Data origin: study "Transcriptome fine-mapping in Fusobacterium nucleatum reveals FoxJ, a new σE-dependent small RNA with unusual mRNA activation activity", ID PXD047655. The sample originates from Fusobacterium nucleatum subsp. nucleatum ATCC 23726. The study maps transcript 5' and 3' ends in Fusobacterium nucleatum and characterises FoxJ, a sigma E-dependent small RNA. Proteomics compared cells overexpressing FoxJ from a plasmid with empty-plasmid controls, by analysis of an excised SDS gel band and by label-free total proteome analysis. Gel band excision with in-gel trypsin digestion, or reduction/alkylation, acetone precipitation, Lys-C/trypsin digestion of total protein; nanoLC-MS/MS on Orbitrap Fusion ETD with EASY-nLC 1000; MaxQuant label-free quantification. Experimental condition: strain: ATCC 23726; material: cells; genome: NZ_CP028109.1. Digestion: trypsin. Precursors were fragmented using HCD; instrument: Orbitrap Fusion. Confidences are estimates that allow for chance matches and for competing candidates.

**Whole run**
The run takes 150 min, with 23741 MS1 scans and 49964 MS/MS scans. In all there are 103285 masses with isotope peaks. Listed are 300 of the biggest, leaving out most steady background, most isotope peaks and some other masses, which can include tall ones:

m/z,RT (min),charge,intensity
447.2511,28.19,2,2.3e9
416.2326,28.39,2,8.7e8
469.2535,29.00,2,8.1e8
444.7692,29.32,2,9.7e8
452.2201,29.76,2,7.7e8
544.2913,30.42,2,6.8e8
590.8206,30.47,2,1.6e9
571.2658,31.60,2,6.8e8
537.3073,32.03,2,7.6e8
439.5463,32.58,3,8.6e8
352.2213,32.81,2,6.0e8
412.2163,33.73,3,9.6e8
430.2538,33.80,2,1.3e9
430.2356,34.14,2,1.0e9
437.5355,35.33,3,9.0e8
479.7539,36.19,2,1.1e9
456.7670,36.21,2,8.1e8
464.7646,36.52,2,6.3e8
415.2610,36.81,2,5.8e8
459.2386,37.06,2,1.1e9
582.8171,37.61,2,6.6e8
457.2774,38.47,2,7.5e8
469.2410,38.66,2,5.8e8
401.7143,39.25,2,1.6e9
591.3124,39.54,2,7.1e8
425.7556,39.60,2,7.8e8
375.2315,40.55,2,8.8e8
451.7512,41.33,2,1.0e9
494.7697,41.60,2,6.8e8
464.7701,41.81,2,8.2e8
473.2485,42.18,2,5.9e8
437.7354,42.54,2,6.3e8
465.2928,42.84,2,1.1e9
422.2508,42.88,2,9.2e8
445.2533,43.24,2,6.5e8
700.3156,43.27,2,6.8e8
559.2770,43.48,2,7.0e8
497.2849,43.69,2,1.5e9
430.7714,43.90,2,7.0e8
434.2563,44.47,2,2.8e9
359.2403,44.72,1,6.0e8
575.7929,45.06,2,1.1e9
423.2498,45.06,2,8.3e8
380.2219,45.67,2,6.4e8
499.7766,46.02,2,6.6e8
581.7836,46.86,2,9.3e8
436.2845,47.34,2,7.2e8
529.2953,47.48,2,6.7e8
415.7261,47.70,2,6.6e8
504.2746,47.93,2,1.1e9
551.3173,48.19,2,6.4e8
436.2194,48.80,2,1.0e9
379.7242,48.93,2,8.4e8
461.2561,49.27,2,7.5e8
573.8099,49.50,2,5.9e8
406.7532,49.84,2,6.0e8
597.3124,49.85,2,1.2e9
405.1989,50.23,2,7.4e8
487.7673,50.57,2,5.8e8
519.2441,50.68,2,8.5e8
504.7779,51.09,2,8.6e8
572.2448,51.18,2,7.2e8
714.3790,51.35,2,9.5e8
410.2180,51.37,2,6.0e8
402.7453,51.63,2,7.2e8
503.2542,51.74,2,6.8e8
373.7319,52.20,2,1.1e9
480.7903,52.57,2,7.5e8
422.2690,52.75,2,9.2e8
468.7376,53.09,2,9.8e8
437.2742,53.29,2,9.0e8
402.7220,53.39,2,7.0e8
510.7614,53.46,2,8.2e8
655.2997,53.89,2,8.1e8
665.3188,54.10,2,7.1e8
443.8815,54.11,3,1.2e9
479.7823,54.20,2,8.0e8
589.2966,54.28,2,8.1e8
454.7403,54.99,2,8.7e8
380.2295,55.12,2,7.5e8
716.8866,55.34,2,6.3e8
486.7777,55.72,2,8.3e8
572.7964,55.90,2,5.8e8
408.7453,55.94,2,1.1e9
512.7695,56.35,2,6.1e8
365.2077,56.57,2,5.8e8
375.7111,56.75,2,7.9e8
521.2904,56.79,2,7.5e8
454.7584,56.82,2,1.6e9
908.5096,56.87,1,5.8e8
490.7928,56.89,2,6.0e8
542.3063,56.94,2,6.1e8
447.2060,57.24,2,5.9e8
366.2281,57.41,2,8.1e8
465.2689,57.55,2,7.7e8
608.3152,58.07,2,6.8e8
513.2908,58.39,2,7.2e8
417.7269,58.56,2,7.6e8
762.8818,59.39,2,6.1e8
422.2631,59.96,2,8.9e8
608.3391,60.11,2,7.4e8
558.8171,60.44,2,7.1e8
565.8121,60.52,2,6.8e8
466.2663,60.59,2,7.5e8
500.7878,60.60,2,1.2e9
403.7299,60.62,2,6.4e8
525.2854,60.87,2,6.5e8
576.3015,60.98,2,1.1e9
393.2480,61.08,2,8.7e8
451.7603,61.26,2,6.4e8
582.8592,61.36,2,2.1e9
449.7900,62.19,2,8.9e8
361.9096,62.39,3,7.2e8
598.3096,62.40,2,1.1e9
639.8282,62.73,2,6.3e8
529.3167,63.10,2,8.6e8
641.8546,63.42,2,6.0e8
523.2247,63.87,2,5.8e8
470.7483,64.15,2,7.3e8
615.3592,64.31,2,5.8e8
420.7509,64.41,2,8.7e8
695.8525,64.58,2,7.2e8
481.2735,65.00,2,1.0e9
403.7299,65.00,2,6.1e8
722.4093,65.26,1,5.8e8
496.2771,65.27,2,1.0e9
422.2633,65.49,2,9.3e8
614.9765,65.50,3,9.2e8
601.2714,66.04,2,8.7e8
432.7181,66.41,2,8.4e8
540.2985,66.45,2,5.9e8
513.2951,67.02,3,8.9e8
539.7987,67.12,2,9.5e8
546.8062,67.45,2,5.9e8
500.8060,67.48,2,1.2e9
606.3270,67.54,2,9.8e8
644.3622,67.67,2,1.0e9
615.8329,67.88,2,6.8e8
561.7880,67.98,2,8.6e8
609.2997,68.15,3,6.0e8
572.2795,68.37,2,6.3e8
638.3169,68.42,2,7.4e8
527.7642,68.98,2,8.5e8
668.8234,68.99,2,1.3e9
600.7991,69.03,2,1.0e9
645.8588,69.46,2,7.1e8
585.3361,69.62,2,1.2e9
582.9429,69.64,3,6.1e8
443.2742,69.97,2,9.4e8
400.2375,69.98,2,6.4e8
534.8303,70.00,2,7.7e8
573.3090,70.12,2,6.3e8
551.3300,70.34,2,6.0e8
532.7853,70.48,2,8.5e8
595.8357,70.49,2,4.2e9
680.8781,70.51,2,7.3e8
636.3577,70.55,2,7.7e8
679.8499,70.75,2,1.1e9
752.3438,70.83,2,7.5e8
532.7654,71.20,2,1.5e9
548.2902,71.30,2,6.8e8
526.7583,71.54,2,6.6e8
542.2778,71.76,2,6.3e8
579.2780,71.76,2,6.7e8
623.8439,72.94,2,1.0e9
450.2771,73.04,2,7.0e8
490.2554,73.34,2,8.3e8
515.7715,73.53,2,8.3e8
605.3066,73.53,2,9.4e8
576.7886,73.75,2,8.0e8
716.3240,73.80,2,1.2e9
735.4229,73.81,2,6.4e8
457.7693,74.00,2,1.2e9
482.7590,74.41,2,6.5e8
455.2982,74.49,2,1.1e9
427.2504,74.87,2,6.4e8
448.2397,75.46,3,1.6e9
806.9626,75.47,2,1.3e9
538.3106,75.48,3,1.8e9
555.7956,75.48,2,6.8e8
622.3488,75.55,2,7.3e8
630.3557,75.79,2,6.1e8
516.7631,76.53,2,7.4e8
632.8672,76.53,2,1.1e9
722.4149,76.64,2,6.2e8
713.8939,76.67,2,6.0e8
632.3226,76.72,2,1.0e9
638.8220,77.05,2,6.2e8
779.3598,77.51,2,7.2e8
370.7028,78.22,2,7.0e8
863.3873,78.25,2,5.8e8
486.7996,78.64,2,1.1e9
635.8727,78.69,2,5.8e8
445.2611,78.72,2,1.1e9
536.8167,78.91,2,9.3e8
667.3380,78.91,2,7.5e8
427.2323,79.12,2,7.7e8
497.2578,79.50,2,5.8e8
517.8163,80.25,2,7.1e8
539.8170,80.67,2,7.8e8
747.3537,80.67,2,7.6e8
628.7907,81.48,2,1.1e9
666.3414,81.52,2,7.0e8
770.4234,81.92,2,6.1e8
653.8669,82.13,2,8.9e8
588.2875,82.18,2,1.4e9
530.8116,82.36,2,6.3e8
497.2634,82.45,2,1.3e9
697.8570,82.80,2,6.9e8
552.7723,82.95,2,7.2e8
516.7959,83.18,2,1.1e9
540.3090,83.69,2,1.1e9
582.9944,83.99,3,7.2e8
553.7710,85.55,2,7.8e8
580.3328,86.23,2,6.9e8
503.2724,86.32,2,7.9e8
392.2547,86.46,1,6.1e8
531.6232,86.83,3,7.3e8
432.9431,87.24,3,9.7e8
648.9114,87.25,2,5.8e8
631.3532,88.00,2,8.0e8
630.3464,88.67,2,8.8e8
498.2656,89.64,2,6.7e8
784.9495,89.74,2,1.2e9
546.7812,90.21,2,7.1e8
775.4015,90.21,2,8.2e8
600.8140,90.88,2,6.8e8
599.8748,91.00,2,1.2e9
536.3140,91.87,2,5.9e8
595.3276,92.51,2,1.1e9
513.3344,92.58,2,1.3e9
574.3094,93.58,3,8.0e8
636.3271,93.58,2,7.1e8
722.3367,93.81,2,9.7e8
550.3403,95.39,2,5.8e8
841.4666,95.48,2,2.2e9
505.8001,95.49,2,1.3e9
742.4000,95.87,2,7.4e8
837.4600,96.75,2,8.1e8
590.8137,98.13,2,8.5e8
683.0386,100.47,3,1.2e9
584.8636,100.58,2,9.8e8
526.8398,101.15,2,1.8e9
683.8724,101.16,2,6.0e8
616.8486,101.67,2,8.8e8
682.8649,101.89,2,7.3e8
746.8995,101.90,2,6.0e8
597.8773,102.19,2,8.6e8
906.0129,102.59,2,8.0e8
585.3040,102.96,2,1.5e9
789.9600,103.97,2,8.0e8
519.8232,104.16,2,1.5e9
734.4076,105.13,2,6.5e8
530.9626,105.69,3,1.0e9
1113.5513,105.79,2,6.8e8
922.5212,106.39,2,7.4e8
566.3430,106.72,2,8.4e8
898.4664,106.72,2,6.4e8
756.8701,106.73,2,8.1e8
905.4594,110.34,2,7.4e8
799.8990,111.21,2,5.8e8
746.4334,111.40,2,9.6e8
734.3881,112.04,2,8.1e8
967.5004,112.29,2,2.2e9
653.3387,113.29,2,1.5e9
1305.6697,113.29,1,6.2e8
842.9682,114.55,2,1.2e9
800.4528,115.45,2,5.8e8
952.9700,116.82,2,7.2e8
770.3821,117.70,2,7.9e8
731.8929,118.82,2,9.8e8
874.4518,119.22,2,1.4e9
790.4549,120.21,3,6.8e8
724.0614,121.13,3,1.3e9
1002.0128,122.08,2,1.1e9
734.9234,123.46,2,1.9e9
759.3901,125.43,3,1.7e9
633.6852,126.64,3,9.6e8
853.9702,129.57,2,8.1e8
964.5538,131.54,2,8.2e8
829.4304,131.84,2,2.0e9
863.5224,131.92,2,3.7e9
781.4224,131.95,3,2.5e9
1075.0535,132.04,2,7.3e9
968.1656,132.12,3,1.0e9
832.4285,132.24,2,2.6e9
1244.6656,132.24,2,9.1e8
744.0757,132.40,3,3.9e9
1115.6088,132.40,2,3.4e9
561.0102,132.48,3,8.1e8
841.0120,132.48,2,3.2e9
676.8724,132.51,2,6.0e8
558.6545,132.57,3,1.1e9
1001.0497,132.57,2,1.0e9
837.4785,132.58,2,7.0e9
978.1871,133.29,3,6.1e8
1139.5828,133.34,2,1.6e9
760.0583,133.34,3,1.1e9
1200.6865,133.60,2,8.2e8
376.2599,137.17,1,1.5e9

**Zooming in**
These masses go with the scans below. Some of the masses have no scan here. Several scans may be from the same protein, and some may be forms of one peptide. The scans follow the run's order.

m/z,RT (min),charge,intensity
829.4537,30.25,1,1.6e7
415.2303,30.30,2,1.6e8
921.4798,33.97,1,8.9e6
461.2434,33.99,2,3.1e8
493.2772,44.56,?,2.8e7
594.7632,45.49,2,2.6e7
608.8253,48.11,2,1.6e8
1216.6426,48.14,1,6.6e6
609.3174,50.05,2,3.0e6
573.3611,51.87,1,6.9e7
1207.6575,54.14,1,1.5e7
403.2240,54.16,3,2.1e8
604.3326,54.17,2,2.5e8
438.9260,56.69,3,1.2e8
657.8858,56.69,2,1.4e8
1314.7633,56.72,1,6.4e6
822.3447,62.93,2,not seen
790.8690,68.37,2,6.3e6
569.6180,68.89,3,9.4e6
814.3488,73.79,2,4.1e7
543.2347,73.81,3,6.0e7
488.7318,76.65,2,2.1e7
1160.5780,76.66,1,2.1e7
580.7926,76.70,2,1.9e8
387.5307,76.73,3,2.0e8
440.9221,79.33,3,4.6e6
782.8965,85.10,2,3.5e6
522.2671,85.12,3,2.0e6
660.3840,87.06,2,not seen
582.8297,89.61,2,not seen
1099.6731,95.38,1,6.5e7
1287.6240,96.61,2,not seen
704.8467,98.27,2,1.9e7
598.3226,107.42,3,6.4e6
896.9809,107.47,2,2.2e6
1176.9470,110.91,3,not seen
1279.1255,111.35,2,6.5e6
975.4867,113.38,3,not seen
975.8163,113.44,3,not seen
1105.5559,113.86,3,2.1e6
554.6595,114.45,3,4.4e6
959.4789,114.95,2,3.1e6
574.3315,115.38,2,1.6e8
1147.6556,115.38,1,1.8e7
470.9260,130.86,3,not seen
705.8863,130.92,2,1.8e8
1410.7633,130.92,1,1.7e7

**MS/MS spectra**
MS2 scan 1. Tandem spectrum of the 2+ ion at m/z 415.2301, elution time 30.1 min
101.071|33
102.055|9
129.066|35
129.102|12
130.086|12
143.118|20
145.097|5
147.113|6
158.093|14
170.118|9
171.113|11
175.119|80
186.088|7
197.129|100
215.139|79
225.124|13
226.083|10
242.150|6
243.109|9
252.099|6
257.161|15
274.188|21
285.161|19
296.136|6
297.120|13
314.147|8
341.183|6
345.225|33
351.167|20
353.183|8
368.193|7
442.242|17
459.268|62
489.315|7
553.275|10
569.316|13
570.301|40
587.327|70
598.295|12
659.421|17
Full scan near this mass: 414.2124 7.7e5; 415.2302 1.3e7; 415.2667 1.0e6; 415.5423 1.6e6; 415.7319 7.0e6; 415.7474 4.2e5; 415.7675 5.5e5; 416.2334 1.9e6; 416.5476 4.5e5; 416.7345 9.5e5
Marked peaks: 175.119 -> y1 +R; 274.188 -> y2 +V; 345.225 -> y3 +A; 459.268 -> y4 +N; 587.327 -> y5 +Q; 158.093 -> y1-17; 257.161 -> y2-17; 442.242 -> y4-17; 570.301 -> y5-17; 225.124 -> b2-18; 353.183 -> b3-18; 102.055 -> a1; 215.139 -> a2; 143.118 -> int AV-28; 171.113 -> int AV; 186.088 -> int NA; 242.150 -> int IQ; 243.109 -> int QN; 314.147 -> int QNA; 101.071 -> immonium Q
Best match: EIQNAVR (secure)

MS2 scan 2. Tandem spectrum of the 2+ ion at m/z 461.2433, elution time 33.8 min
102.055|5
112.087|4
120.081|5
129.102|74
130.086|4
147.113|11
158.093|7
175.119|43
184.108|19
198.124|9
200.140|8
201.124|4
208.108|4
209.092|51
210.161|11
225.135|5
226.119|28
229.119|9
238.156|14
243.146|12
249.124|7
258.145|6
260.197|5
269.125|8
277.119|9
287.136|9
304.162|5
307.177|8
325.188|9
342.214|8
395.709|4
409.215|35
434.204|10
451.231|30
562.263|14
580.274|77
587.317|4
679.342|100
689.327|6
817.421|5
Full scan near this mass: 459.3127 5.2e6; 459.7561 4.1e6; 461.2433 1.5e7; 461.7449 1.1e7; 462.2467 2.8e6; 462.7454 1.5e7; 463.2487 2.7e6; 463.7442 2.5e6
Marked peaks: 175.119 -> y1 +R; 304.162 -> y2 +E; 451.231 -> y3 +F; 580.274 -> y4 +E; 679.342 -> y5 +V; 243.146 -> b2 +NK; 342.214 -> b3 +V; 158.093 -> y1-17; 287.136 -> y2-17; 434.204 -> y3-17; 562.263 -> y4-18; 395.709 -> y6-17^2; 225.135 -> b2-18; 226.119 -> b2-17; 325.188 -> b3-17; 201.124 -> int VE-28; 229.119 -> int VE; 249.124 -> int EF-28; 277.119 -> int EF; 102.055 -> immonium E; 112.087 -> immonium R-17; 120.081 -> immonium F
Best match: NKVEFER (secure)

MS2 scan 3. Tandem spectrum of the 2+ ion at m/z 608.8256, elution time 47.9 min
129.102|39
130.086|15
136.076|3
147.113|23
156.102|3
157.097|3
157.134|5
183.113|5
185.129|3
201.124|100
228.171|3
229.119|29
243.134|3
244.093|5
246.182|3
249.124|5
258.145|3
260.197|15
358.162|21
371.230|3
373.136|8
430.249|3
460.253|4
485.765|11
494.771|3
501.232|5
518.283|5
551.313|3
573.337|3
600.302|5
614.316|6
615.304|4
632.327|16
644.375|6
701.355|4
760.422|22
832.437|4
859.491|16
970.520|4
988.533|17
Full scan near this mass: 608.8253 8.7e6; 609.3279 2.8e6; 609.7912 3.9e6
Marked peaks: 147.113 -> y1 +K; 260.197 -> y2 +L; 518.283 -> y4 +EE; 632.327 -> y5 +N; 760.422 -> y6 +K; 859.491 -> y7 +V; 430.249 -> y7^2; 988.533 -> y8 +E; 494.771 -> y8^2; 551.313 -> y9^2 +I; 229.119 -> b2 +DI; 358.162 -> b3 +E; 129.102 -> y1-18; 130.086 -> y1-17; 371.230 -> y3-18; 614.316 -> y5-18; 615.304 -> y5-17; 970.520 -> y8-18; 485.765 -> y8-18^2; 201.124 -> a2; 228.171 -> int VK; 243.134 -> int IE; 244.093 -> int NE; 373.136 -> int NEE; 501.232 -> int KNEE
Best match: DIEVKNEELK (secure)

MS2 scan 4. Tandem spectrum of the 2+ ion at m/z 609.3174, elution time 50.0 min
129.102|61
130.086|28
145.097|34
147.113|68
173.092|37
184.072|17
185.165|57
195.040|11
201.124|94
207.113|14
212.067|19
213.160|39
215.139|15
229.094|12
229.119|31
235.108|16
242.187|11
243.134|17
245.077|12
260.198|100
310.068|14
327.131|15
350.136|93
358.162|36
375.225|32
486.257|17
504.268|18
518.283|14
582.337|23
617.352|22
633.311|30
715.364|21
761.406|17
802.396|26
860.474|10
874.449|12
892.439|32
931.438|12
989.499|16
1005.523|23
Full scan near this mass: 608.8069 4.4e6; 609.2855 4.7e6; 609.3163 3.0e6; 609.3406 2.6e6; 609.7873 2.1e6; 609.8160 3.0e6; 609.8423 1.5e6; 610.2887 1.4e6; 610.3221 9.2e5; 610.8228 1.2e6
Compared with scan 3, this peptide measures about 0.98 Da heavier. The peaks in common include that scan's b2, b3, y1, y2 and y4. Shifted by that mass: scan 3's y5 to 633.311, y6 to 761.406, y7 to 860.474.
Marked peaks: 147.113 -> y1 +K; 260.198 -> y2 +L; 518.283 -> y4 +EE; 633.311 -> y5 +N(deam); 761.406 -> y6 +K; 860.474 -> y7 +V; 229.119 -> b2 +DI; 358.162 -> b3 +E; 129.102 -> y1-18; 130.086 -> y1-17; 242.187 -> y2-18; 486.257 -> y8-18^2; 201.124 -> a2
Best match: DIEVKN(deam)EELK (secure)

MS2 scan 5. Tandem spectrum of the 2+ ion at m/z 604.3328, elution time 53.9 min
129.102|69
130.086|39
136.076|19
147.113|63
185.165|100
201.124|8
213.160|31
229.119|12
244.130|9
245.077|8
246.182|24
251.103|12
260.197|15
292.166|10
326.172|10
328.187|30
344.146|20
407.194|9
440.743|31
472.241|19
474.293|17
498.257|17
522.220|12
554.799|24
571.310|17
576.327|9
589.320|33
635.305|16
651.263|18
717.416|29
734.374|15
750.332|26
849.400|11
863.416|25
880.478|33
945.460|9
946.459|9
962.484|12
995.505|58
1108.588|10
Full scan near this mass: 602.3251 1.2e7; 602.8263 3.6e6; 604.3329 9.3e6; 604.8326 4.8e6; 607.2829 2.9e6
Marked peaks: 147.113 -> y1 +K; 246.182 -> y2 +V; 474.293 -> y4 +EV; 589.320 -> y5 +D; 717.416 -> y6 +K; 880.478 -> y7 +Y; 440.743 -> y7^2; 995.505 -> y8 +D; 498.257 -> y8^2; 1108.588 -> y9 +L; 554.799 -> y9^2; 213.160 -> b2 +VL; 328.187 -> b3 +D; 734.374 -> b6 +YKD; 863.416 -> b7 +E; 962.484 -> b8 +V; 129.102 -> y1-18; 130.086 -> y1-17; 571.310 -> y5-18; 945.460 -> b8-17; 185.165 -> a2; 201.124 -> int LD-28; 229.119 -> int LD; 244.130 -> int KD; 245.077 -> int DE; 292.166 -> int YK; 344.146 -> int DEV; 407.194 -> int DYK; 472.241 -> int KDEV; 522.220 -> int DYKD; 136.076 -> immonium Y; 946.459 -> b8-17+i
Best match: VLDYKDEVVK (secure)

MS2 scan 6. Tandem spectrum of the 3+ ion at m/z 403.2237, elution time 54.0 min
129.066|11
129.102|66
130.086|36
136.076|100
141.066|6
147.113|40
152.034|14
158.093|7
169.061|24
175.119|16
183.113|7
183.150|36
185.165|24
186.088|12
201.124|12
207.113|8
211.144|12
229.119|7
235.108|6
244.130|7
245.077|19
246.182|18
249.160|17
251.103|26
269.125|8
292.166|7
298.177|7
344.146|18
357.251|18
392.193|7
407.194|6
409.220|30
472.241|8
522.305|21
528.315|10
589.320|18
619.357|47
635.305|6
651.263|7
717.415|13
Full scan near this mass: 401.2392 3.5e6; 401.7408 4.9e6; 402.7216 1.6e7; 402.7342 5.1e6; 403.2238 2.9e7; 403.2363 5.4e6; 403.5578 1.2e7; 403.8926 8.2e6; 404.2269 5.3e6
Same neutral mass as scan 5, in a different charge state and at about the same time. Shared peaks include that scan's y1, y2, y5 and y6.
Marked peaks: 147.113 -> y1 +K; 246.182 -> y2 +V; 589.320 -> y5 +DEV; 717.415 -> y6 +K; 129.102 -> y1-18; 130.086 -> y1-17; 185.165 -> a2; 344.146 -> int DEV; 407.194 -> int DYK; 472.241 -> int KDEV; 136.076 -> immonium Y
Best match: VLDYKDEVVK (probable)

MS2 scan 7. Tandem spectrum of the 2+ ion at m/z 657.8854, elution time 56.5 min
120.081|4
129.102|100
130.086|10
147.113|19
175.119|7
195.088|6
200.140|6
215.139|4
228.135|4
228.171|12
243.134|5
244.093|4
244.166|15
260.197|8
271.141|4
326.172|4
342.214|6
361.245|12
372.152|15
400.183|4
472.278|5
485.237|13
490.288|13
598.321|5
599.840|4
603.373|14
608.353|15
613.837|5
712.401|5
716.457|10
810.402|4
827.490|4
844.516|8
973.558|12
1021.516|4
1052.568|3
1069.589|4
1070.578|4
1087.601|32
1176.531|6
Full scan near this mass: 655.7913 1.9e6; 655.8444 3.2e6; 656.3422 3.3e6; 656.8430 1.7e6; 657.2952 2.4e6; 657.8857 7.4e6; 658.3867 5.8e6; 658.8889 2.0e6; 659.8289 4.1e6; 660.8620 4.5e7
Marked peaks: 147.113 -> y1 +K; 260.197 -> y2 +I; 361.245 -> y3 +T; 490.288 -> y4 +E; 603.373 -> y5 +I; 716.457 -> y6 +I; 844.516 -> y7 +Q; 973.558 -> y8 +E; 1087.601 -> y9 +N; 608.353 -> y10^2 +K; 228.171 -> b2 +VK; 342.214 -> b3 +N; 712.401 -> b6 +EQI; 129.102 -> y1-18; 130.086 -> y1-17; 472.278 -> y4-18; 827.490 -> y7-17; 1069.589 -> y9-18; 1070.578 -> y9-17; 599.840 -> y10-17^2; 215.139 -> int TI; 243.134 -> int IE; 244.093 -> int NE; 372.152 -> int NEQ; 485.237 -> int NEQI
Best match: VKNEQIIETIK (secure)

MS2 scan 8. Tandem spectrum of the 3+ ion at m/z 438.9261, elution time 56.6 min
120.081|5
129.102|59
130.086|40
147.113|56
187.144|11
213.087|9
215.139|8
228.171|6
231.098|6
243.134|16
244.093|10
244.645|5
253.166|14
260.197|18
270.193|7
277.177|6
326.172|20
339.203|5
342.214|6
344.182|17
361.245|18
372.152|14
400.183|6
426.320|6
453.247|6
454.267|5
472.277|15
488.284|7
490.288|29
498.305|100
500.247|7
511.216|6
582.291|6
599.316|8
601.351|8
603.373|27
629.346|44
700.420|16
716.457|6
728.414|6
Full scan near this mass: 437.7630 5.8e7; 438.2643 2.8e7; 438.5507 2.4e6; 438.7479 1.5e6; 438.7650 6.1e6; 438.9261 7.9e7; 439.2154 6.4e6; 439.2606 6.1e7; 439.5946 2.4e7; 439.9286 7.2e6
The same neutral mass as scan 7, at another charge and at about the same time. Recurring here: scan 7's b2, b3, y1, y2, y3, y4, y5 and y6.
Marked peaks: 147.113 -> y1 +K; 260.197 -> y2 +I; 361.245 -> y3 +T; 490.288 -> y4 +E; 603.373 -> y5 +I; 716.457 -> y6 +I; 228.171 -> b2 +VK; 342.214 -> b3 +N; 599.316 -> b5 +EQ; 129.102 -> y1-18; 130.086 -> y1-17; 472.277 -> y4-18; 453.247 -> b4-18; 582.291 -> b5-17; 326.172 -> int IET-18; 344.182 -> int IET; 372.152 -> int NEQ; 500.247 -> int KNEQ
Best match: VKNEQIIETIK (secure)

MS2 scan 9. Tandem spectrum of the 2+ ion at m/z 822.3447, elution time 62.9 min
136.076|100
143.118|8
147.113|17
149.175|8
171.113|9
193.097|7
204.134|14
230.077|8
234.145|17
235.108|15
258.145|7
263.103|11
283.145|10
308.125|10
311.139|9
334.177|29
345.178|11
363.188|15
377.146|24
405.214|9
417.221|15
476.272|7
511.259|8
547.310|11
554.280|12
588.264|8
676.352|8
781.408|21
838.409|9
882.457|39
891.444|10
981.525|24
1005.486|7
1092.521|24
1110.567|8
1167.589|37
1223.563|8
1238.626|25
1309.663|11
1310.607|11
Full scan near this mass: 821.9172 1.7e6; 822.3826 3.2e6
Marked peaks: 147.113 -> y1 +K; 204.134 -> y2 +G; 263.103 -> b2 +FD; 377.146 -> b3 +N; 235.108 -> a2; 136.076 -> immonium Y
Best match: FDNYAM(ox)HIDMGEGK (uncertain) or FDNYAMHIDM(ox)GEGK (outside chance)
Looks chimeric with: IGYSMSNSQEALESK, charge 2, m/z 822.38; its peaks: 171.113 -> b2; 234.145 -> y2; 334.177 -> b3; 363.188 -> y3; 476.272 -> y4; 547.310 -> y5; 676.352 -> y6; 891.444 -> y8; 1005.486 -> y9; 1092.521 -> y10; 1223.563 -> y11

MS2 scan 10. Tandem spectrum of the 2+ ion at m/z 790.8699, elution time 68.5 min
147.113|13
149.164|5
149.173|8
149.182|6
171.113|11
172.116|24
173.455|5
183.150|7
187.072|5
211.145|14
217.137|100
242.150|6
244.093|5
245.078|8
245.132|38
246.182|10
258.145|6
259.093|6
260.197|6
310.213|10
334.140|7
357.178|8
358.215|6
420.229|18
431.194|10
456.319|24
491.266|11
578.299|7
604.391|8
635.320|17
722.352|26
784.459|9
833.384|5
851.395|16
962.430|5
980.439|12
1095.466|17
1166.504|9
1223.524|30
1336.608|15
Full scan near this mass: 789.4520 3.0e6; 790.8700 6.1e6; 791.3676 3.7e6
Marked peaks: 147.113 -> y1 +K; 260.197 -> y2 +L; 420.229 -> y3 +C(cam); 491.266 -> y4 +A; 578.299 -> y5 +S; 635.320 -> y6 +G; 722.352 -> y7 +S; 851.395 -> y8 +E; 980.439 -> y9 +E; 1095.466 -> y10 +D; 1166.504 -> y11 +A; 1223.524 -> y12 +G; 1336.608 -> y13 +L; 245.132 -> b2 +MI; 358.215 -> b3 +L; 833.384 -> y8-18; 962.430 -> y9-18; 217.137 -> a2; 171.113 -> int LG; 187.072 -> int AD; 242.150 -> int LGA; 244.093 -> int GAD; 245.078 -> int DE; 259.093 -> int EE; 357.178 -> int LGAD
Best match: MILGADEESGSAC(cam)LK (secure)

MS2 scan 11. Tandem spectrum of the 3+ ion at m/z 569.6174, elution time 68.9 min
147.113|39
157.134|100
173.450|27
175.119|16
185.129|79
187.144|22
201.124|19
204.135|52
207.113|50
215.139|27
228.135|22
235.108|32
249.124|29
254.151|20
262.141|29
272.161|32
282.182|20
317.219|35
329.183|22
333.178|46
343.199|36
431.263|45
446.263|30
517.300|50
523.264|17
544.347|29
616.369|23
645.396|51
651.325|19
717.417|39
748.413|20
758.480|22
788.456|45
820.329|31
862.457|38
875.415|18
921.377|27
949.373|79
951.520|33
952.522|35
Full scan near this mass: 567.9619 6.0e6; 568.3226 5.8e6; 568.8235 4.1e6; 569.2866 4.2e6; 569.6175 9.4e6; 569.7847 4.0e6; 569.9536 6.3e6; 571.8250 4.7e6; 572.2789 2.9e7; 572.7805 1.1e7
Marked peaks: 147.113 -> y1 +K; 204.135 -> y2 +G; 317.219 -> y3 +L; 431.263 -> y4 +N; 544.347 -> y5 +L; 645.396 -> y6 +T; 758.480 -> y7 +L; 820.329 -> b7; 949.373 -> b8 +E; 921.377 -> a8; 329.183 -> int TLN
Best match: C(cam)TDRETGELTLNLGK (secure)

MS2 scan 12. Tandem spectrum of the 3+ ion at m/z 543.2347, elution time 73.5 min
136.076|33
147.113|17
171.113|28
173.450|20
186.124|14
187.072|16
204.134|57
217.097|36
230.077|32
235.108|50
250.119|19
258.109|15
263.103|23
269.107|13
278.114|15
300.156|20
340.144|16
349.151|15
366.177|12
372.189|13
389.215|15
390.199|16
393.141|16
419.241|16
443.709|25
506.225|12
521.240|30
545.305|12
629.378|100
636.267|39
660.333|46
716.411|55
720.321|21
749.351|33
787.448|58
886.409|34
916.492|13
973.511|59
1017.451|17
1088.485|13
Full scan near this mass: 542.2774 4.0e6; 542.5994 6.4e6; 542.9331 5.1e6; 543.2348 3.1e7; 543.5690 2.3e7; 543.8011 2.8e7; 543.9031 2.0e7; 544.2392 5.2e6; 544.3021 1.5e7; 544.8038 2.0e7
Marked peaks: 147.113 -> y1 +K; 204.134 -> y2 +G; 390.199 -> y4 +GE; 521.240 -> y5 +M; 636.267 -> y6 +D; 749.351 -> y7 +I; 886.409 -> y8 +H; 443.709 -> y8^2; 1017.451 -> y9 +M; 1088.485 -> y10 +A; 263.103 -> b2 +FD; 186.124 -> y2-18; 372.189 -> y4-18; 366.177 -> y7-18^2; 235.108 -> a2; 349.151 -> a3; 340.144 -> int AMH; 393.141 -> int DNY; 136.076 -> immonium Y
Best match: FDNYAMHIDMGEGK (secure)
Looks chimeric with: LGEASPIFPR, charge 2, m/z 543.80; its peaks: 171.113 -> b2; 300.156 -> b3; 419.241 -> y3; 629.378 -> y5; 716.411 -> y6; 787.448 -> y7; 916.492 -> y8; 973.511 -> y9

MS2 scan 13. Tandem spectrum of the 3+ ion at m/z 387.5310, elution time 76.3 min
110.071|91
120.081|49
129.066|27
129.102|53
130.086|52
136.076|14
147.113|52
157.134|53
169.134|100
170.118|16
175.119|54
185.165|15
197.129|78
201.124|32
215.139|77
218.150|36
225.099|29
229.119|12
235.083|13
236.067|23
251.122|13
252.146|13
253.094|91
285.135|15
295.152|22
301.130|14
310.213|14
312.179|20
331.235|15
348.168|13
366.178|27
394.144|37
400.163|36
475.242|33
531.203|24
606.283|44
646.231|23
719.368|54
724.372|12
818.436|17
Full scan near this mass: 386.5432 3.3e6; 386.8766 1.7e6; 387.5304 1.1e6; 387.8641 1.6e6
Marked peaks: 147.113 -> y1 +K; 218.150 -> y2 +A; 331.235 -> y3 +L; 724.372 -> y6 +FMD; 129.102 -> y1-18; 130.086 -> y1-17; 201.124 -> y2-17; 157.134 -> a2; 366.178 -> int LDH; 394.144 -> int FMD; 400.163 -> int DHF; 531.203 -> int DHFM; 110.071 -> immonium H; 120.081 -> immonium F
Best match: ALDHFMDLAK (probable)
Looks chimeric with: EIPVLMYHR, charge 3, m/z 386.54; its peaks: 175.119 -> y1; 312.179 -> y2; 475.242 -> y3; 606.283 -> y4; 719.368 -> y5; 818.436 -> y6

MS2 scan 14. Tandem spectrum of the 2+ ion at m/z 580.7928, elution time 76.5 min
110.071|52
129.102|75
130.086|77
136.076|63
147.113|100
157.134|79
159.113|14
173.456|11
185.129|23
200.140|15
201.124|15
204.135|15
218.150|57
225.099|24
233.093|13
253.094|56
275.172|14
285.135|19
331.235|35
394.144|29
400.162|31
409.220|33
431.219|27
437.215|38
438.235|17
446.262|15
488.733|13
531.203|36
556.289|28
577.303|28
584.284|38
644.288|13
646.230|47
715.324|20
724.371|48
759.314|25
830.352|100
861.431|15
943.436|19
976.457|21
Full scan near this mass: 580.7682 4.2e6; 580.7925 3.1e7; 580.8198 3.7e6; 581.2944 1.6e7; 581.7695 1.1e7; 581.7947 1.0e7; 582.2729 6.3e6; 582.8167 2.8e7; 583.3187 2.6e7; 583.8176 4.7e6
The same neutral mass as scan 13, in a different charge state and at about the same time. Recurring here: scan 13's y1, y2, y3 and y6.
Marked peaks: 147.113 -> y1 +K; 218.150 -> y2 +A; 331.235 -> y3 +L; 446.262 -> y4 +D; 577.303 -> y5 +M; 724.371 -> y6 +F; 861.431 -> y7 +H; 431.219 -> y7^2; 976.457 -> y8 +D; 488.733 -> y8^2; 185.129 -> b2 +AL; 437.215 -> b4 +DH; 584.284 -> b5 +F; 715.324 -> b6 +M; 830.352 -> b7 +D; 943.436 -> b8 +L; 129.102 -> y1-18; 130.086 -> y1-17; 200.140 -> y2-18; 201.124 -> y2-17; 157.134 -> a2; 409.220 -> a4; 556.289 -> a5; 225.099 -> int DH-28; 253.094 -> int DH; 285.135 -> int HF; 394.144 -> int FMD; 400.162 -> int DHF; 531.203 -> int DHFM; 110.071 -> immonium H
Best match: ALDHFMDLAK (secure)

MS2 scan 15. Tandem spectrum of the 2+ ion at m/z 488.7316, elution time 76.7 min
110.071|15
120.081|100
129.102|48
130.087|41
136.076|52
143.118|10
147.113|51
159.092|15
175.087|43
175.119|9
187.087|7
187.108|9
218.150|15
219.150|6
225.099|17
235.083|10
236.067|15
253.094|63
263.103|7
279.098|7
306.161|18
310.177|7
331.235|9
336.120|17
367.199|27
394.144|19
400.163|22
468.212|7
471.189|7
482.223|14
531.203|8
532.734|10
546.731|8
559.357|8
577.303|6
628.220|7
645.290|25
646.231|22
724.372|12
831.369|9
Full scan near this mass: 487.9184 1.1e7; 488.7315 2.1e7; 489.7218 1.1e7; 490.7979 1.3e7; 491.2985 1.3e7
Against scan 14, this peptide measures about 184.12 Da lighter. Recurring here: that scan's y1, y2, y3, y5 and y6. Moved by the same mass: that scan's b4 to 253.094 (b2 here), b5 to 400.163 (b3 here), b6 to 531.203 (b4 here), b7 to 646.231 (b5 here).
Marked peaks: 147.113 -> y1 +K; 218.150 -> y2 +A; 331.235 -> y3 +L; 577.303 -> y5 +MD; 724.372 -> y6 +F; 253.094 -> b2 +DH; 400.163 -> b3 +F; 531.203 -> b4 +M; 646.231 -> b5 +D; 129.102 -> y1-18; 130.087 -> y1-17; 235.083 -> b2-18; 628.220 -> b5-18; 225.099 -> a2; 394.144 -> int FMD; 110.071 -> immonium H; 120.081 -> immonium F
Best match: DHFMDLAK (secure)

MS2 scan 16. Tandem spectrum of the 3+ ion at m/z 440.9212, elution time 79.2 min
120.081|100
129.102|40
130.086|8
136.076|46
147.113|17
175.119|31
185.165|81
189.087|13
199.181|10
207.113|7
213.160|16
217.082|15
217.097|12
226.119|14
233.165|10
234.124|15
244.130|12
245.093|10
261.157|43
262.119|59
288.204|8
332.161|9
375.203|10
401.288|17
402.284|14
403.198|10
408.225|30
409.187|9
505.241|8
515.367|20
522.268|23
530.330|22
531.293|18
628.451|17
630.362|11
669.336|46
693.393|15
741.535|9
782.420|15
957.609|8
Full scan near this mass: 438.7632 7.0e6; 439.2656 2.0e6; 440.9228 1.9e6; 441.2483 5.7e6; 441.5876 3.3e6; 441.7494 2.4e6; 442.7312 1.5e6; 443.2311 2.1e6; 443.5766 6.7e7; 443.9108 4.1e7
Marked peaks: 175.119 -> y1 +R; 402.284 -> y3 +VK; 515.367 -> y4 +I; 628.451 -> y5 +L; 741.535 -> y6 +L; 957.609 -> y8 +SE; 217.097 -> b2-18; 207.113 -> a2; 120.081 -> immonium F
Best match: FSESELLIVKR (secure)

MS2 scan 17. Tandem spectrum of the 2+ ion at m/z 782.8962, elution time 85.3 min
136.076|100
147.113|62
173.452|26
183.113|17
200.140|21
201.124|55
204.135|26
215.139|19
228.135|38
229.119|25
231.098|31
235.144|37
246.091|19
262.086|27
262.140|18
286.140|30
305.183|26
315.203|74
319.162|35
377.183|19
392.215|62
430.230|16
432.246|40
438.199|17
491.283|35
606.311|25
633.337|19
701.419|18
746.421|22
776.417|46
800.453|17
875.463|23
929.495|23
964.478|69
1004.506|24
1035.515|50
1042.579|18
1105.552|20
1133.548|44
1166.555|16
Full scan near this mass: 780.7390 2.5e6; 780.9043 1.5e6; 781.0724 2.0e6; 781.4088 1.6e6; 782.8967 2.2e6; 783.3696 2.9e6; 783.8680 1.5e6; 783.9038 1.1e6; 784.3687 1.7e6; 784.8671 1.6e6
Marked peaks: 147.113 -> y1 +K; 262.140 -> y2 +D; 319.162 -> y3 +G; 432.246 -> y4 +L; 633.337 -> b5; 746.421 -> b6 +I; 875.463 -> b7 +E; 1004.506 -> b8 +E; 1133.548 -> b9 +E; 1105.552 -> a9
Best match: RSFEIIEEELGDK (secure)
Looks chimeric with: GDLNMAGMGLDVSTGK, charge 2, m/z 783.37; its peaks: 204.135 -> y2; 286.140 -> b3; 305.183 -> y3; 392.215 -> y4; 491.283 -> y5; 606.311 -> y6; 776.417 -> y8; 964.478 -> y10; 1035.515 -> y11; 1166.555 -> y12

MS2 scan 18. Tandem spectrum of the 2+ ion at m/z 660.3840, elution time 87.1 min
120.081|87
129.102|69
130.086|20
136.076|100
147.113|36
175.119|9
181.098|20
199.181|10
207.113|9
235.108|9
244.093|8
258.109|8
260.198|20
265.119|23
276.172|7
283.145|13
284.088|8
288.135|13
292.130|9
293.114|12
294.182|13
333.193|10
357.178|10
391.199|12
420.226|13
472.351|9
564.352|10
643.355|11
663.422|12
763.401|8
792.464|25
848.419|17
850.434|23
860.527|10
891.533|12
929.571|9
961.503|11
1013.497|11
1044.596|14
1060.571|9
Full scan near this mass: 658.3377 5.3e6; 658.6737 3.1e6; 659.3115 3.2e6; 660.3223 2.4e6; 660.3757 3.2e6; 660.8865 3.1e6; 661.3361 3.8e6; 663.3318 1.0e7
Marked peaks: 147.113 -> y1 +K; 260.198 -> y2 +I; 472.351 -> y4 +LV; 929.571 -> y8; 1044.596 -> y9 +N(deam); 276.172 -> b2 +KF; 391.199 -> b3 +N(deam); 848.419 -> b7; 961.503 -> b8 +L; 1060.571 -> b9 +V; 129.102 -> y1-18; 130.086 -> y1-17; 357.178 -> int LQD; 120.081 -> immonium F
Best match: KFN(deam)TLQDLVIK (secure)

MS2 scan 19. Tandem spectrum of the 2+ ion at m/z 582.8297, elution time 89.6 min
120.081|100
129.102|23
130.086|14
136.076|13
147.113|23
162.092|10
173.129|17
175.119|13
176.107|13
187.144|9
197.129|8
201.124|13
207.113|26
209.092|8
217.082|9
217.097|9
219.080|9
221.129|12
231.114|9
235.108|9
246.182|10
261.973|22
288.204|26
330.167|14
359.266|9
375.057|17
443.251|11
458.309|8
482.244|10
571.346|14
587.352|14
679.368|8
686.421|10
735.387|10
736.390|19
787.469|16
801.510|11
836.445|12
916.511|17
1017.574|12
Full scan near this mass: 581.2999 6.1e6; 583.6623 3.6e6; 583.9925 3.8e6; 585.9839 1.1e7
Relative to scan 16, this peptide measures about 156.10 Da lighter. Moved by the same mass: scan 16's y3 to 246.182 (y2 here), y4 to 359.266 (y3 here), y8 to 801.510 (y7 here).
Marked peaks: 147.113 -> y1 +K; 246.182 -> y2 +V; 359.266 -> y3 +I; 801.510 -> y7; 235.108 -> b2 +FS; 129.102 -> y1-18; 130.086 -> y1-17; 217.097 -> b2-18; 207.113 -> a2; 330.167 -> int SEL; 443.251 -> int SELL; 120.081 -> immonium F
Best match: FSESELLIVK (secure)

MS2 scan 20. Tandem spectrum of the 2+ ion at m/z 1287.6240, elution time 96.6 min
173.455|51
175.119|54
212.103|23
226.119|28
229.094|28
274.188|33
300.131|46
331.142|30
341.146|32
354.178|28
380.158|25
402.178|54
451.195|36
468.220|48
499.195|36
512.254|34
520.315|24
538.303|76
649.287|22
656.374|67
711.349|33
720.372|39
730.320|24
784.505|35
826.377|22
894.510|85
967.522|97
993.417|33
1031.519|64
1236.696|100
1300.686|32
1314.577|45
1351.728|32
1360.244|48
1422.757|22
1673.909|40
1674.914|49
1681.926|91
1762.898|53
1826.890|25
Marked peaks: 175.119 -> y1 +R; 274.188 -> y2 +V; 720.372 -> y6; 1031.519 -> y9 +PVD; 1300.686 -> y12 +GVI; 1826.890 -> y17; 229.094 -> b3 +GGN; 300.131 -> b4 +A; 656.374 -> y6-64; 967.522 -> y9-64; 1236.696 -> y12-64; 1351.728 -> y13-64; 1422.757 -> y14-64; 1762.898 -> y17-64; 730.320 -> b8-17; 826.377 -> b9-18; 341.146 -> int PNE
Best match: GGNAFNSVPNEAN(deam)GVIPVDM(ox)LGEVR as its M+1 isotope (favoured) or GGNAFNSVPN(deam)EANGVIPVDM(ox)LGEVR as its M+1 isotope (outside chance) or GGNAFN(deam)SVPNEANGVIPVDM(ox)LGEVR as its M+1 isotope (outside chance)

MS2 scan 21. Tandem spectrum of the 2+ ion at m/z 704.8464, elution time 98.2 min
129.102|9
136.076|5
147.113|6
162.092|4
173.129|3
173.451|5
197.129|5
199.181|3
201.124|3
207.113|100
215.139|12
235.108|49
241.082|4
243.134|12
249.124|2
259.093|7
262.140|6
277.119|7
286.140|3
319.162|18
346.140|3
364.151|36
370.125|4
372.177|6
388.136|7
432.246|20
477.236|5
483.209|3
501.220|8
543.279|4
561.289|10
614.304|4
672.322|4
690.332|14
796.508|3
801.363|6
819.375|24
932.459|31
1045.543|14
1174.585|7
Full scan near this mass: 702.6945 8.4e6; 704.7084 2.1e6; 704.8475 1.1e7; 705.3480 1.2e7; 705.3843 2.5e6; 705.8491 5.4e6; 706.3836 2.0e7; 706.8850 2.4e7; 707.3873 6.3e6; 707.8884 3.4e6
Against scan 17, this peptide measures about 156.10 Da lighter. Shared peaks include scan 17's y1, y2, y3 and y4. Moved by the same mass: scan 17's b5 to 477.236 (b4 here).
Marked peaks: 147.113 -> y1 +K; 262.140 -> y2 +D; 319.162 -> y3 +G; 432.246 -> y4 +L; 561.289 -> y5 +E; 690.332 -> y6 +E; 819.375 -> y7 +E; 932.459 -> y8 +I; 1045.543 -> y9 +I; 1174.585 -> y10 +E; 235.108 -> b2 +SF; 364.151 -> b3 +E; 477.236 -> b4 +I; 129.102 -> y1-18; 543.279 -> y5-18; 672.322 -> y6-18; 801.363 -> y7-18; 346.140 -> b3-18; 207.113 -> a2; 215.139 -> int EI-28; 241.082 -> int EE-18; 243.134 -> int EI; 249.124 -> int FE-28; 259.093 -> int EE; 277.119 -> int FE; 286.140 -> int LGD; 370.125 -> int EEE-18; 372.177 -> int IEE; 388.136 -> int EEE; 501.220 -> int IEEE
Best match: SFEIIEEELGDK (secure)

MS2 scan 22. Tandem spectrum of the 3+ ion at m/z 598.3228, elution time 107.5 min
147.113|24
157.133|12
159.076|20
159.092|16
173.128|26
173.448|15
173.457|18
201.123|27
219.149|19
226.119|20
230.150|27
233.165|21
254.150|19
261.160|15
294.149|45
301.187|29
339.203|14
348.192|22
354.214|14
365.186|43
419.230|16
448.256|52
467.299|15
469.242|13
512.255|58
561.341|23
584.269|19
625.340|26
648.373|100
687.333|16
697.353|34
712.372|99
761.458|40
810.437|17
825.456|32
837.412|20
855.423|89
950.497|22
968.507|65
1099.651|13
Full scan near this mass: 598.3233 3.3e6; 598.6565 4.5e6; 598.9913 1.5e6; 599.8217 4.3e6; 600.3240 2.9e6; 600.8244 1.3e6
Marked peaks: 147.113 -> y1 +K; 294.149 -> y2 +M(ox); 365.186 -> y3 +A; 512.255 -> y4 +F; 625.340 -> y5 +L; 712.372 -> y6 +S; 825.456 -> y7 +I; 159.076 -> b2 +GT; 687.333 -> b7; 855.423 -> b9 +PA; 968.507 -> b10 +I; 230.150 -> y2-64; 301.187 -> y3-64; 448.256 -> y4-64; 561.341 -> y5-64; 648.373 -> y6-64; 761.458 -> y7-64; 1099.651 -> y11-64; 254.150 -> b3-18; 837.412 -> b9-18; 950.497 -> b10-18; 173.128 -> int IS-28; 201.123 -> int IS; 226.119 -> int GPA; 233.165 -> int LF-28; 261.160 -> int LF; 339.203 -> int GPAI; 348.192 -> int SLF; 354.214 -> int KGPA; 419.230 -> int SLFA
Best match: GTLDDKGPAIISLFAM(ox)K (secure)

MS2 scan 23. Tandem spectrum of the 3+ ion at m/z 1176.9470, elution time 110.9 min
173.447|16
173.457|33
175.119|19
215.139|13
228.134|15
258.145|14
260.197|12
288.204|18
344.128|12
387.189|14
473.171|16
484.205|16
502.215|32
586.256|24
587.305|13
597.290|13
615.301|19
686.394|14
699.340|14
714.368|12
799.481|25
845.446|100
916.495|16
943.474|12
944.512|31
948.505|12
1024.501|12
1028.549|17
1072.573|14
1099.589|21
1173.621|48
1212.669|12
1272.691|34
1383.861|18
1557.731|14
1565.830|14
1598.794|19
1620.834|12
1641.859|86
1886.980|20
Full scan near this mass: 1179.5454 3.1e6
Marked peaks: none
Best match: unknown

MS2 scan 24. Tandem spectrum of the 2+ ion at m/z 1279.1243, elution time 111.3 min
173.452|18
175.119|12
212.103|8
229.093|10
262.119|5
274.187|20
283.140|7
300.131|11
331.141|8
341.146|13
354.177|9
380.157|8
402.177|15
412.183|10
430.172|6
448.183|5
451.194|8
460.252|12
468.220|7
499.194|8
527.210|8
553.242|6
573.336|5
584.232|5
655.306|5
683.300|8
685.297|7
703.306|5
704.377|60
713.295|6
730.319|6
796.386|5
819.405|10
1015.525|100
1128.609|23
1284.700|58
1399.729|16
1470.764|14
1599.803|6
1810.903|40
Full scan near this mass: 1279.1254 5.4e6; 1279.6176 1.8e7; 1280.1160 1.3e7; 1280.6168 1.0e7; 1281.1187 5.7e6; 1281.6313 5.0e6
Marked peaks: 175.119 -> y1 +R; 274.187 -> y2 +V; 460.252 -> y4 +GE; 573.336 -> y5 +L; 704.377 -> y6 +M; 819.405 -> y7 +D; 1015.525 -> y9 +PV; 1128.609 -> y10 +I; 1284.700 -> y12 +GV; 1399.729 -> y13 +N(deam); 1470.764 -> y14 +A; 1599.803 -> y15 +E; 1810.903 -> y17 +PN; 229.093 -> b3 +GGN; 300.131 -> b4 +A; 430.172 -> b5-17; 730.319 -> b8-17; 212.103 -> int PN; 262.119 -> int FN; 341.146 -> int PNE; 412.183 -> int PNEA; 527.210 -> int PNEAN(deam); 584.232 -> int PNEAN(deam)G
Best match: GGNAFNSVPNEAN(deam)GVIPVDMLGEVR (secure)

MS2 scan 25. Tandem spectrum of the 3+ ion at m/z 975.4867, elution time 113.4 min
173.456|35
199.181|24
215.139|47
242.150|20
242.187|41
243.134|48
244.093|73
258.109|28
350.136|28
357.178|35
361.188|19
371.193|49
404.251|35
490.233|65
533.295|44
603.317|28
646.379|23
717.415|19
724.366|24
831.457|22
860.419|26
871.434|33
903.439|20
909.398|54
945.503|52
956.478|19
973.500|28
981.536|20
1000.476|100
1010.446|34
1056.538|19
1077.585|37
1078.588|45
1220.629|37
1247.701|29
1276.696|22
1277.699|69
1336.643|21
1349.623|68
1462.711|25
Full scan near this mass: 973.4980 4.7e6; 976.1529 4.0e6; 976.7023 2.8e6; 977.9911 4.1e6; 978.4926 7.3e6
Marked peaks: 404.251 -> y4; 533.295 -> y5 +E; 646.379 -> y6 +I; 717.415 -> y7 +A; 831.457 -> y8 +N; 945.503 -> y9 +N; 1220.629 -> y11 +FQ; 724.366 -> b7; 871.434 -> b8 +F; 1000.476 -> b9 +E; 242.187 -> y2-18; 1056.538 -> y10-17; 350.136 -> int YAD
Best match: IVHTSADFEYADLIEFQNNAIESGLK (probable)

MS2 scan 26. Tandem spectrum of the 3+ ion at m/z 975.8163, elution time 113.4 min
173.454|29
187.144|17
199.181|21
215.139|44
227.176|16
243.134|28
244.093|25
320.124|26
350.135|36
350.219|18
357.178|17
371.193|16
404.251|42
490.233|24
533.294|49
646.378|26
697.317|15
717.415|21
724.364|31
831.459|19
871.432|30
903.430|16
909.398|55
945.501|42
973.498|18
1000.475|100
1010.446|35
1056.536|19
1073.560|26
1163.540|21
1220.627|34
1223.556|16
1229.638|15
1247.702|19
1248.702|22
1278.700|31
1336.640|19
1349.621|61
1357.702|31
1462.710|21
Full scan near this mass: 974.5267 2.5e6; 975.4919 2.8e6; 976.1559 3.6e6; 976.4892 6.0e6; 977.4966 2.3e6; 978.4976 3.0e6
Marked peaks: 404.251 -> y4; 533.294 -> y5 +E; 646.378 -> y6 +I; 717.415 -> y7 +A; 831.459 -> y8 +N; 945.501 -> y9 +N; 1073.560 -> y10 +Q; 1220.627 -> y11 +F; 350.219 -> b3 +IVH; 724.364 -> b7; 871.432 -> b8 +F; 1000.475 -> b9 +E; 1163.540 -> b10 +Y; 1056.536 -> y10-17; 199.181 -> int LI-28; 215.139 -> int IE-28; 227.176 -> int LI; 243.134 -> int IE; 350.135 -> int YAD
Best match: IVHTSADFEYADLIEFQNNAIESGLK as its M+1 isotope (secure)

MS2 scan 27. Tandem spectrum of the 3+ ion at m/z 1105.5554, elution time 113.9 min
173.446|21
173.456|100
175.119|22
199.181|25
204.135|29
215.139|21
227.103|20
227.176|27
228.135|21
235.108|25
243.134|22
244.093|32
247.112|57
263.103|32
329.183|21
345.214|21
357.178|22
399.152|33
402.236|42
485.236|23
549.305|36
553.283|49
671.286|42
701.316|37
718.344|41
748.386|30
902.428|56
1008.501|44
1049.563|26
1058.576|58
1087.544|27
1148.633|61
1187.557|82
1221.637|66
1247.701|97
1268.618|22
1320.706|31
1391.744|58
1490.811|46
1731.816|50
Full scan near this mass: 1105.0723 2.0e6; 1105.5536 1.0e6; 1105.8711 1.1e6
Marked peaks: 204.135 -> y2 +GK; 748.386 -> y8; 1008.501 -> y10 +PY; 553.283 -> y11^2 +P; 1268.618 -> y12 +Y; 1049.563 -> b10; 1148.633 -> b11 +V; 1247.701 -> b12 +V; 1087.544 -> y11-18; 244.093 -> int ADG; 357.178 -> int IADG; 399.152 -> int PEGD
Best match: ETLGILAHVDVVPEGDNWTYPPYSGTIADGK (probable)
Looks chimeric with: TLNPERDGLFC(cam)EIIFGPTK, charge 2, m/z 1104.06; its peaks: 215.139 -> b2; 329.183 -> b3; 345.214 -> y3; 402.236 -> y4; 549.305 -> y5

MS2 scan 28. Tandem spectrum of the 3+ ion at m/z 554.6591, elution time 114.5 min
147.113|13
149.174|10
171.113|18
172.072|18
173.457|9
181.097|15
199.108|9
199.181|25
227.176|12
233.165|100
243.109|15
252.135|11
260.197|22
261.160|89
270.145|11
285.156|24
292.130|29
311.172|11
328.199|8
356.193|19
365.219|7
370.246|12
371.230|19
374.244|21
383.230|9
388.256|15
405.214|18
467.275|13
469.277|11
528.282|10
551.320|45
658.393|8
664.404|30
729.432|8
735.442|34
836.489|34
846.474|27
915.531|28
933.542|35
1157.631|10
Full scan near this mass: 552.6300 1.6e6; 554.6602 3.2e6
Marked peaks: 147.113 -> y1 +K; 260.197 -> y2 +L; 388.256 -> y3 +Q; 551.320 -> y4 +Y; 664.404 -> y5 +L; 735.442 -> y6 +A; 836.489 -> y7 +T; 933.542 -> y8 +P; 467.275 -> y8^2; 261.160 -> b2 +IF; 374.244 -> b3 +I; 658.393 -> b6 +LGN; 729.432 -> b7 +A; 370.246 -> y3-18; 371.230 -> y3-17; 915.531 -> y8-18; 1157.631 -> y11-18; 233.165 -> a2; 171.113 -> int LG; 172.072 -> int GN; 181.097 -> int PT-18; 199.108 -> int PT; 199.181 -> int IL-28; 227.176 -> int IL; 243.109 -> int GNA; 252.135 -> int APT-18; 270.145 -> int APT; 285.156 -> int LGN; 292.130 -> int YQ; 356.193 -> int LGNA; 383.230 -> int PTAL; 405.214 -> int LYQ
Best match: IFILGNAPTALYQLK (favoured) or IFIIGNAPTALYQLK (outside chance)

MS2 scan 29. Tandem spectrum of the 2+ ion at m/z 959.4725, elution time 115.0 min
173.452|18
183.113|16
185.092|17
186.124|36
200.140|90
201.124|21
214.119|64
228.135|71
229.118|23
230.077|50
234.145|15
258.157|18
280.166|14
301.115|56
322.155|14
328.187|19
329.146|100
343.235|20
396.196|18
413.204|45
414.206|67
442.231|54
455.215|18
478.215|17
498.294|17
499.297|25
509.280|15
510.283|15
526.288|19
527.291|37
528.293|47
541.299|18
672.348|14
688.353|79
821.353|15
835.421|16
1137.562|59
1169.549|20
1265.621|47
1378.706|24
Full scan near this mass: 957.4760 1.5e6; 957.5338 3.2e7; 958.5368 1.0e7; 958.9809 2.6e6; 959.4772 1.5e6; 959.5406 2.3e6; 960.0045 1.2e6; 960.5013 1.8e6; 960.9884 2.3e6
Marked peaks: 322.155 -> y2 +M(ox)R; 228.135 -> b2 +IN; 258.157 -> y2-64; 672.348 -> y5-64; 200.140 -> a2
Best match: INLENNELEIWIDM(ox)R (uncertain)
Looks chimeric with: NVDIVIGAPFTC(cam)LSDAVK, charge 2, m/z 960.00; its peaks: 214.119 -> b2; 329.146 -> b3; 442.231 -> b4; 541.299 -> b5; 1137.562 -> y10; 1265.621 -> y12; 1378.706 -> y13

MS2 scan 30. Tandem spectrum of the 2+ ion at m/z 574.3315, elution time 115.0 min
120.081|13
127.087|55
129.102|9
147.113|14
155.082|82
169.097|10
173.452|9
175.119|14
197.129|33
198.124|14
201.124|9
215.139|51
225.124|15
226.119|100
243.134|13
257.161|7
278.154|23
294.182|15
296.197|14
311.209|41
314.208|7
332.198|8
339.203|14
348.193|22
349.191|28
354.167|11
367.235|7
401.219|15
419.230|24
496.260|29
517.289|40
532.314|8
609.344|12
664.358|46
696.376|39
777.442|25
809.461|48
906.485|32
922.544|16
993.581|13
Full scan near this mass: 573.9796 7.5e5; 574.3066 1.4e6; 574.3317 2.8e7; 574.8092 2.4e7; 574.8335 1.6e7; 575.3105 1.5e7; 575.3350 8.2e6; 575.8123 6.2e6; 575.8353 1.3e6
Marked peaks: 147.113 -> y1 +K; 278.154 -> y2 +M; 349.191 -> y3 +A; 496.260 -> y4 +F; 609.344 -> y5 +L; 696.376 -> y6 +S; 809.461 -> y7 +I; 922.544 -> y8 +I; 993.581 -> y9 +A; 155.082 -> b2 +GP; 226.119 -> b3 +A; 339.203 -> b4 +I; 129.102 -> y1-18; 127.087 -> a2; 198.124 -> a3; 311.209 -> a4; 169.097 -> int PA; 201.124 -> int IS; 296.197 -> int IIS-18; 314.208 -> int IIS; 332.198 -> int LFA; 348.193 -> int SLF; 419.230 -> int SLFA; 120.081 -> immonium F
Best match: GPAIISLFAMK (secure)
Looks chimeric with: EIELFGWVR, charge 2, m/z 574.81; its peaks: 175.119 -> y1; 243.134 -> b2; 517.289 -> y4; 664.358 -> y5; 777.442 -> y6; 906.485 -> y7

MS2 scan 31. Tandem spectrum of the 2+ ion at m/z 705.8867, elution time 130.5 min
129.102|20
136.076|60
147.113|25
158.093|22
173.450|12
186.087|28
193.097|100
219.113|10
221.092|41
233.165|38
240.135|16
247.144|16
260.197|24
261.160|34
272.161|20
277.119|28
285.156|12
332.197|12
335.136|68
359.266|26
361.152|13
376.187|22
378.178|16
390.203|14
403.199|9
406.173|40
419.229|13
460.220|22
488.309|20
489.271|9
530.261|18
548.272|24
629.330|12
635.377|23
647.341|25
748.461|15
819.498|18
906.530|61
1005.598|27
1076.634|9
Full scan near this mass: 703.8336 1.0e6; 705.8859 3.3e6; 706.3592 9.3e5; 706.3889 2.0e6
Marked peaks: 147.113 -> y1 +K; 260.197 -> y2 +L; 359.266 -> y3 +V; 488.309 -> y4 +E; 635.377 -> y5 +F; 748.461 -> y6 +L; 819.498 -> y7 +A; 906.530 -> y8 +S; 1005.598 -> y9 +V; 1076.634 -> y10 +A; 221.092 -> b2 +GY; 335.136 -> b3 +N; 406.173 -> b4 +A; 129.102 -> y1-18; 193.097 -> a2; 378.178 -> a4; 158.093 -> int NA-28; 186.087 -> int NA; 233.165 -> int LF-28; 261.160 -> int LF; 272.161 -> int SAL; 277.119 -> int FE; 285.156 -> int NAV; 332.197 -> int ALF; 376.187 -> int FEV; 390.203 -> int LFE; 419.229 -> int SALF; 489.271 -> int LFEV; 136.076 -> immonium Y
Best match: GYNAVSALFEVLK (secure)

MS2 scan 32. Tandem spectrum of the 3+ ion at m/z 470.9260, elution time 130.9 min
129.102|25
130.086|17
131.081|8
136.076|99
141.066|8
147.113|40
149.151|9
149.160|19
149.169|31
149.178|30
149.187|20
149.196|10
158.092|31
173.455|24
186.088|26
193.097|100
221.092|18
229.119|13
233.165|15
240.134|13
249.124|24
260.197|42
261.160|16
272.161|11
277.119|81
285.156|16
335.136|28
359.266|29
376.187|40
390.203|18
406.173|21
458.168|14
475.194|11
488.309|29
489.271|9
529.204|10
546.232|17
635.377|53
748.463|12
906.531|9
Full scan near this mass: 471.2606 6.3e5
Same neutral mass as scan 31, at another charge and at about the same time. Recurring here: scan 31's b4, y1, y2, y3, y4, y5, y6 and y8.
Marked peaks: 147.113 -> y1 +K; 260.197 -> y2 +L; 359.266 -> y3 +V; 488.309 -> y4 +E; 635.377 -> y5 +F; 748.463 -> y6 +L; 906.531 -> y8 +SA; 221.092 -> b2 +GY; 335.136 -> b3 +N; 406.173 -> b4 +A; 129.102 -> y1-18; 130.086 -> y1-17; 193.097 -> a2; 158.092 -> int NA-28; 186.088 -> int NA; 229.119 -> int EV; 233.165 -> int LF-28; 249.124 -> int FE-28; 261.160 -> int LF; 272.161 -> int SAL; 277.119 -> int FE; 285.156 -> int NAV; 376.187 -> int FEV; 390.203 -> int LFE; 489.271 -> int LFEV; 136.076 -> immonium Y
Best match: GYNAVSALFEVLK (secure)

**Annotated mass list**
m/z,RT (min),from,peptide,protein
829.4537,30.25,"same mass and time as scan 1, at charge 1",EIQNAVR,pepD2
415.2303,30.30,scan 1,EIQNAVR,pepD2
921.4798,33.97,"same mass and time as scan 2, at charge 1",NKVEFER,pepD2
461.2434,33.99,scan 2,NKVEFER,pepD2
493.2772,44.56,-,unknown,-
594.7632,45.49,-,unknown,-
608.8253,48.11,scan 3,DIEVKNEELK,pepD2
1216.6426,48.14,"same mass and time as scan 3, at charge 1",DIEVKNEELK,pepD2
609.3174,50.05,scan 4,DIEVKN(deam)EELK,pepD2
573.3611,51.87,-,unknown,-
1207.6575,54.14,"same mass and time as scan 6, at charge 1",VLDYKDEVVK,pepD2
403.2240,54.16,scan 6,VLDYKDEVVK,pepD2
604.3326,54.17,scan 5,VLDYKDEVVK,pepD2
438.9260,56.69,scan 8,VKNEQIIETIK,pepD2
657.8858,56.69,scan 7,VKNEQIIETIK,pepD2
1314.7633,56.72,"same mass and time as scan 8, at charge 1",VKNEQIIETIK,pepD2
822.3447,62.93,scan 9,FDNYAM(ox)HIDMGEGK (site uncertain),pepD2
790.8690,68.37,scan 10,MILGADEESGSAC(cam)LK,pepD2
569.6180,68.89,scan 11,C(cam)TDRETGELTLNLGK,pepD2
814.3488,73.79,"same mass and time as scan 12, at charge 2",FDNYAMHIDMGEGK,pepD2
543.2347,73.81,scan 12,FDNYAMHIDMGEGK,pepD2
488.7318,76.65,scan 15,DHFMDLAK,pepD2
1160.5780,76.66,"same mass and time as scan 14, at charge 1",ALDHFMDLAK,pepD2
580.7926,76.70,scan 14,ALDHFMDLAK,pepD2
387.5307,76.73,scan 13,ALDHFMDLAK,pepD2
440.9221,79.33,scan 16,FSESELLIVKR,cbiC
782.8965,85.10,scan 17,RSFEIIEEELGDK,cbiC
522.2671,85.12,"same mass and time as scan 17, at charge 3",RSFEIIEEELGDK,cbiC
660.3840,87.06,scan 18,KFN(deam)TLQDLVIK,pepD2
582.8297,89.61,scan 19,FSESELLIVK,cbiC
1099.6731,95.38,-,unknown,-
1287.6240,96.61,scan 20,GGNAFNSVPNEAN(deam)GVIPVDM(ox)LGEVR as its M+1 isotope (uncertain),pepD2
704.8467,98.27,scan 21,SFEIIEEELGDK,cbiC
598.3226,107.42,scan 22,GTLDDKGPAIISLFAM(ox)K,pepD2
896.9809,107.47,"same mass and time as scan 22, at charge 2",GTLDDKGPAIISLFAM(ox)K,pepD2
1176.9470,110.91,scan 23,unknown,-
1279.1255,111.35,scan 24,GGNAFNSVPNEAN(deam)GVIPVDMLGEVR,pepD2
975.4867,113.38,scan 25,IVHTSADFEYADLIEFQNNAIESGLK,cbiC
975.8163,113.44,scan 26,IVHTSADFEYADLIEFQNNAIESGLK as its M+1 isotope,cbiC
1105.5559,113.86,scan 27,ETLGILAHVDVVPEGDNWTYPPYSGTIADGK,pepD2
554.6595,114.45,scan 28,IFILGNAPTALYQLK (I or L uncertain),cbiC
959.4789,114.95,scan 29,INLENNELEIWIDM(ox)R (uncertain),"pepD2, if the peptide is right"
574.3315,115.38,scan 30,GPAIISLFAMK,pepD2
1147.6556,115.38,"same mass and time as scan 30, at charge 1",GPAIISLFAMK,pepD2
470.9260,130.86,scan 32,GYNAVSALFEVLK,pepD2
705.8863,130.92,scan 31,GYNAVSALFEVLK,pepD2
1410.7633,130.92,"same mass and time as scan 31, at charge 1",GYNAVSALFEVLK,pepD2

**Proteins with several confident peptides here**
- Scans 1, 2, 3, 4, 5, 6, 7, 8, 9, 10, 11, 12, 13, 14, 15, 18, 20, 22, 24, 27, 30, 31 and 32: 16 peptides of Putative dipeptidase (pepD2, D5RFX7). These scans cover residues 7-23, 44-53, 62-106, 111-127, 142-156, 194-229, 232-238, 260-282, 305-319 and 339-349 of its 452 residues. Scan 29 may belong here too.
- Scans 16, 17, 19, 21, 25, 26 and 28: 6 peptides of Precorrin-8X methylmutase (cbiC, D5RA12). These scans cover residues 13-25, 29-65 and 132-146 of its 216 residues.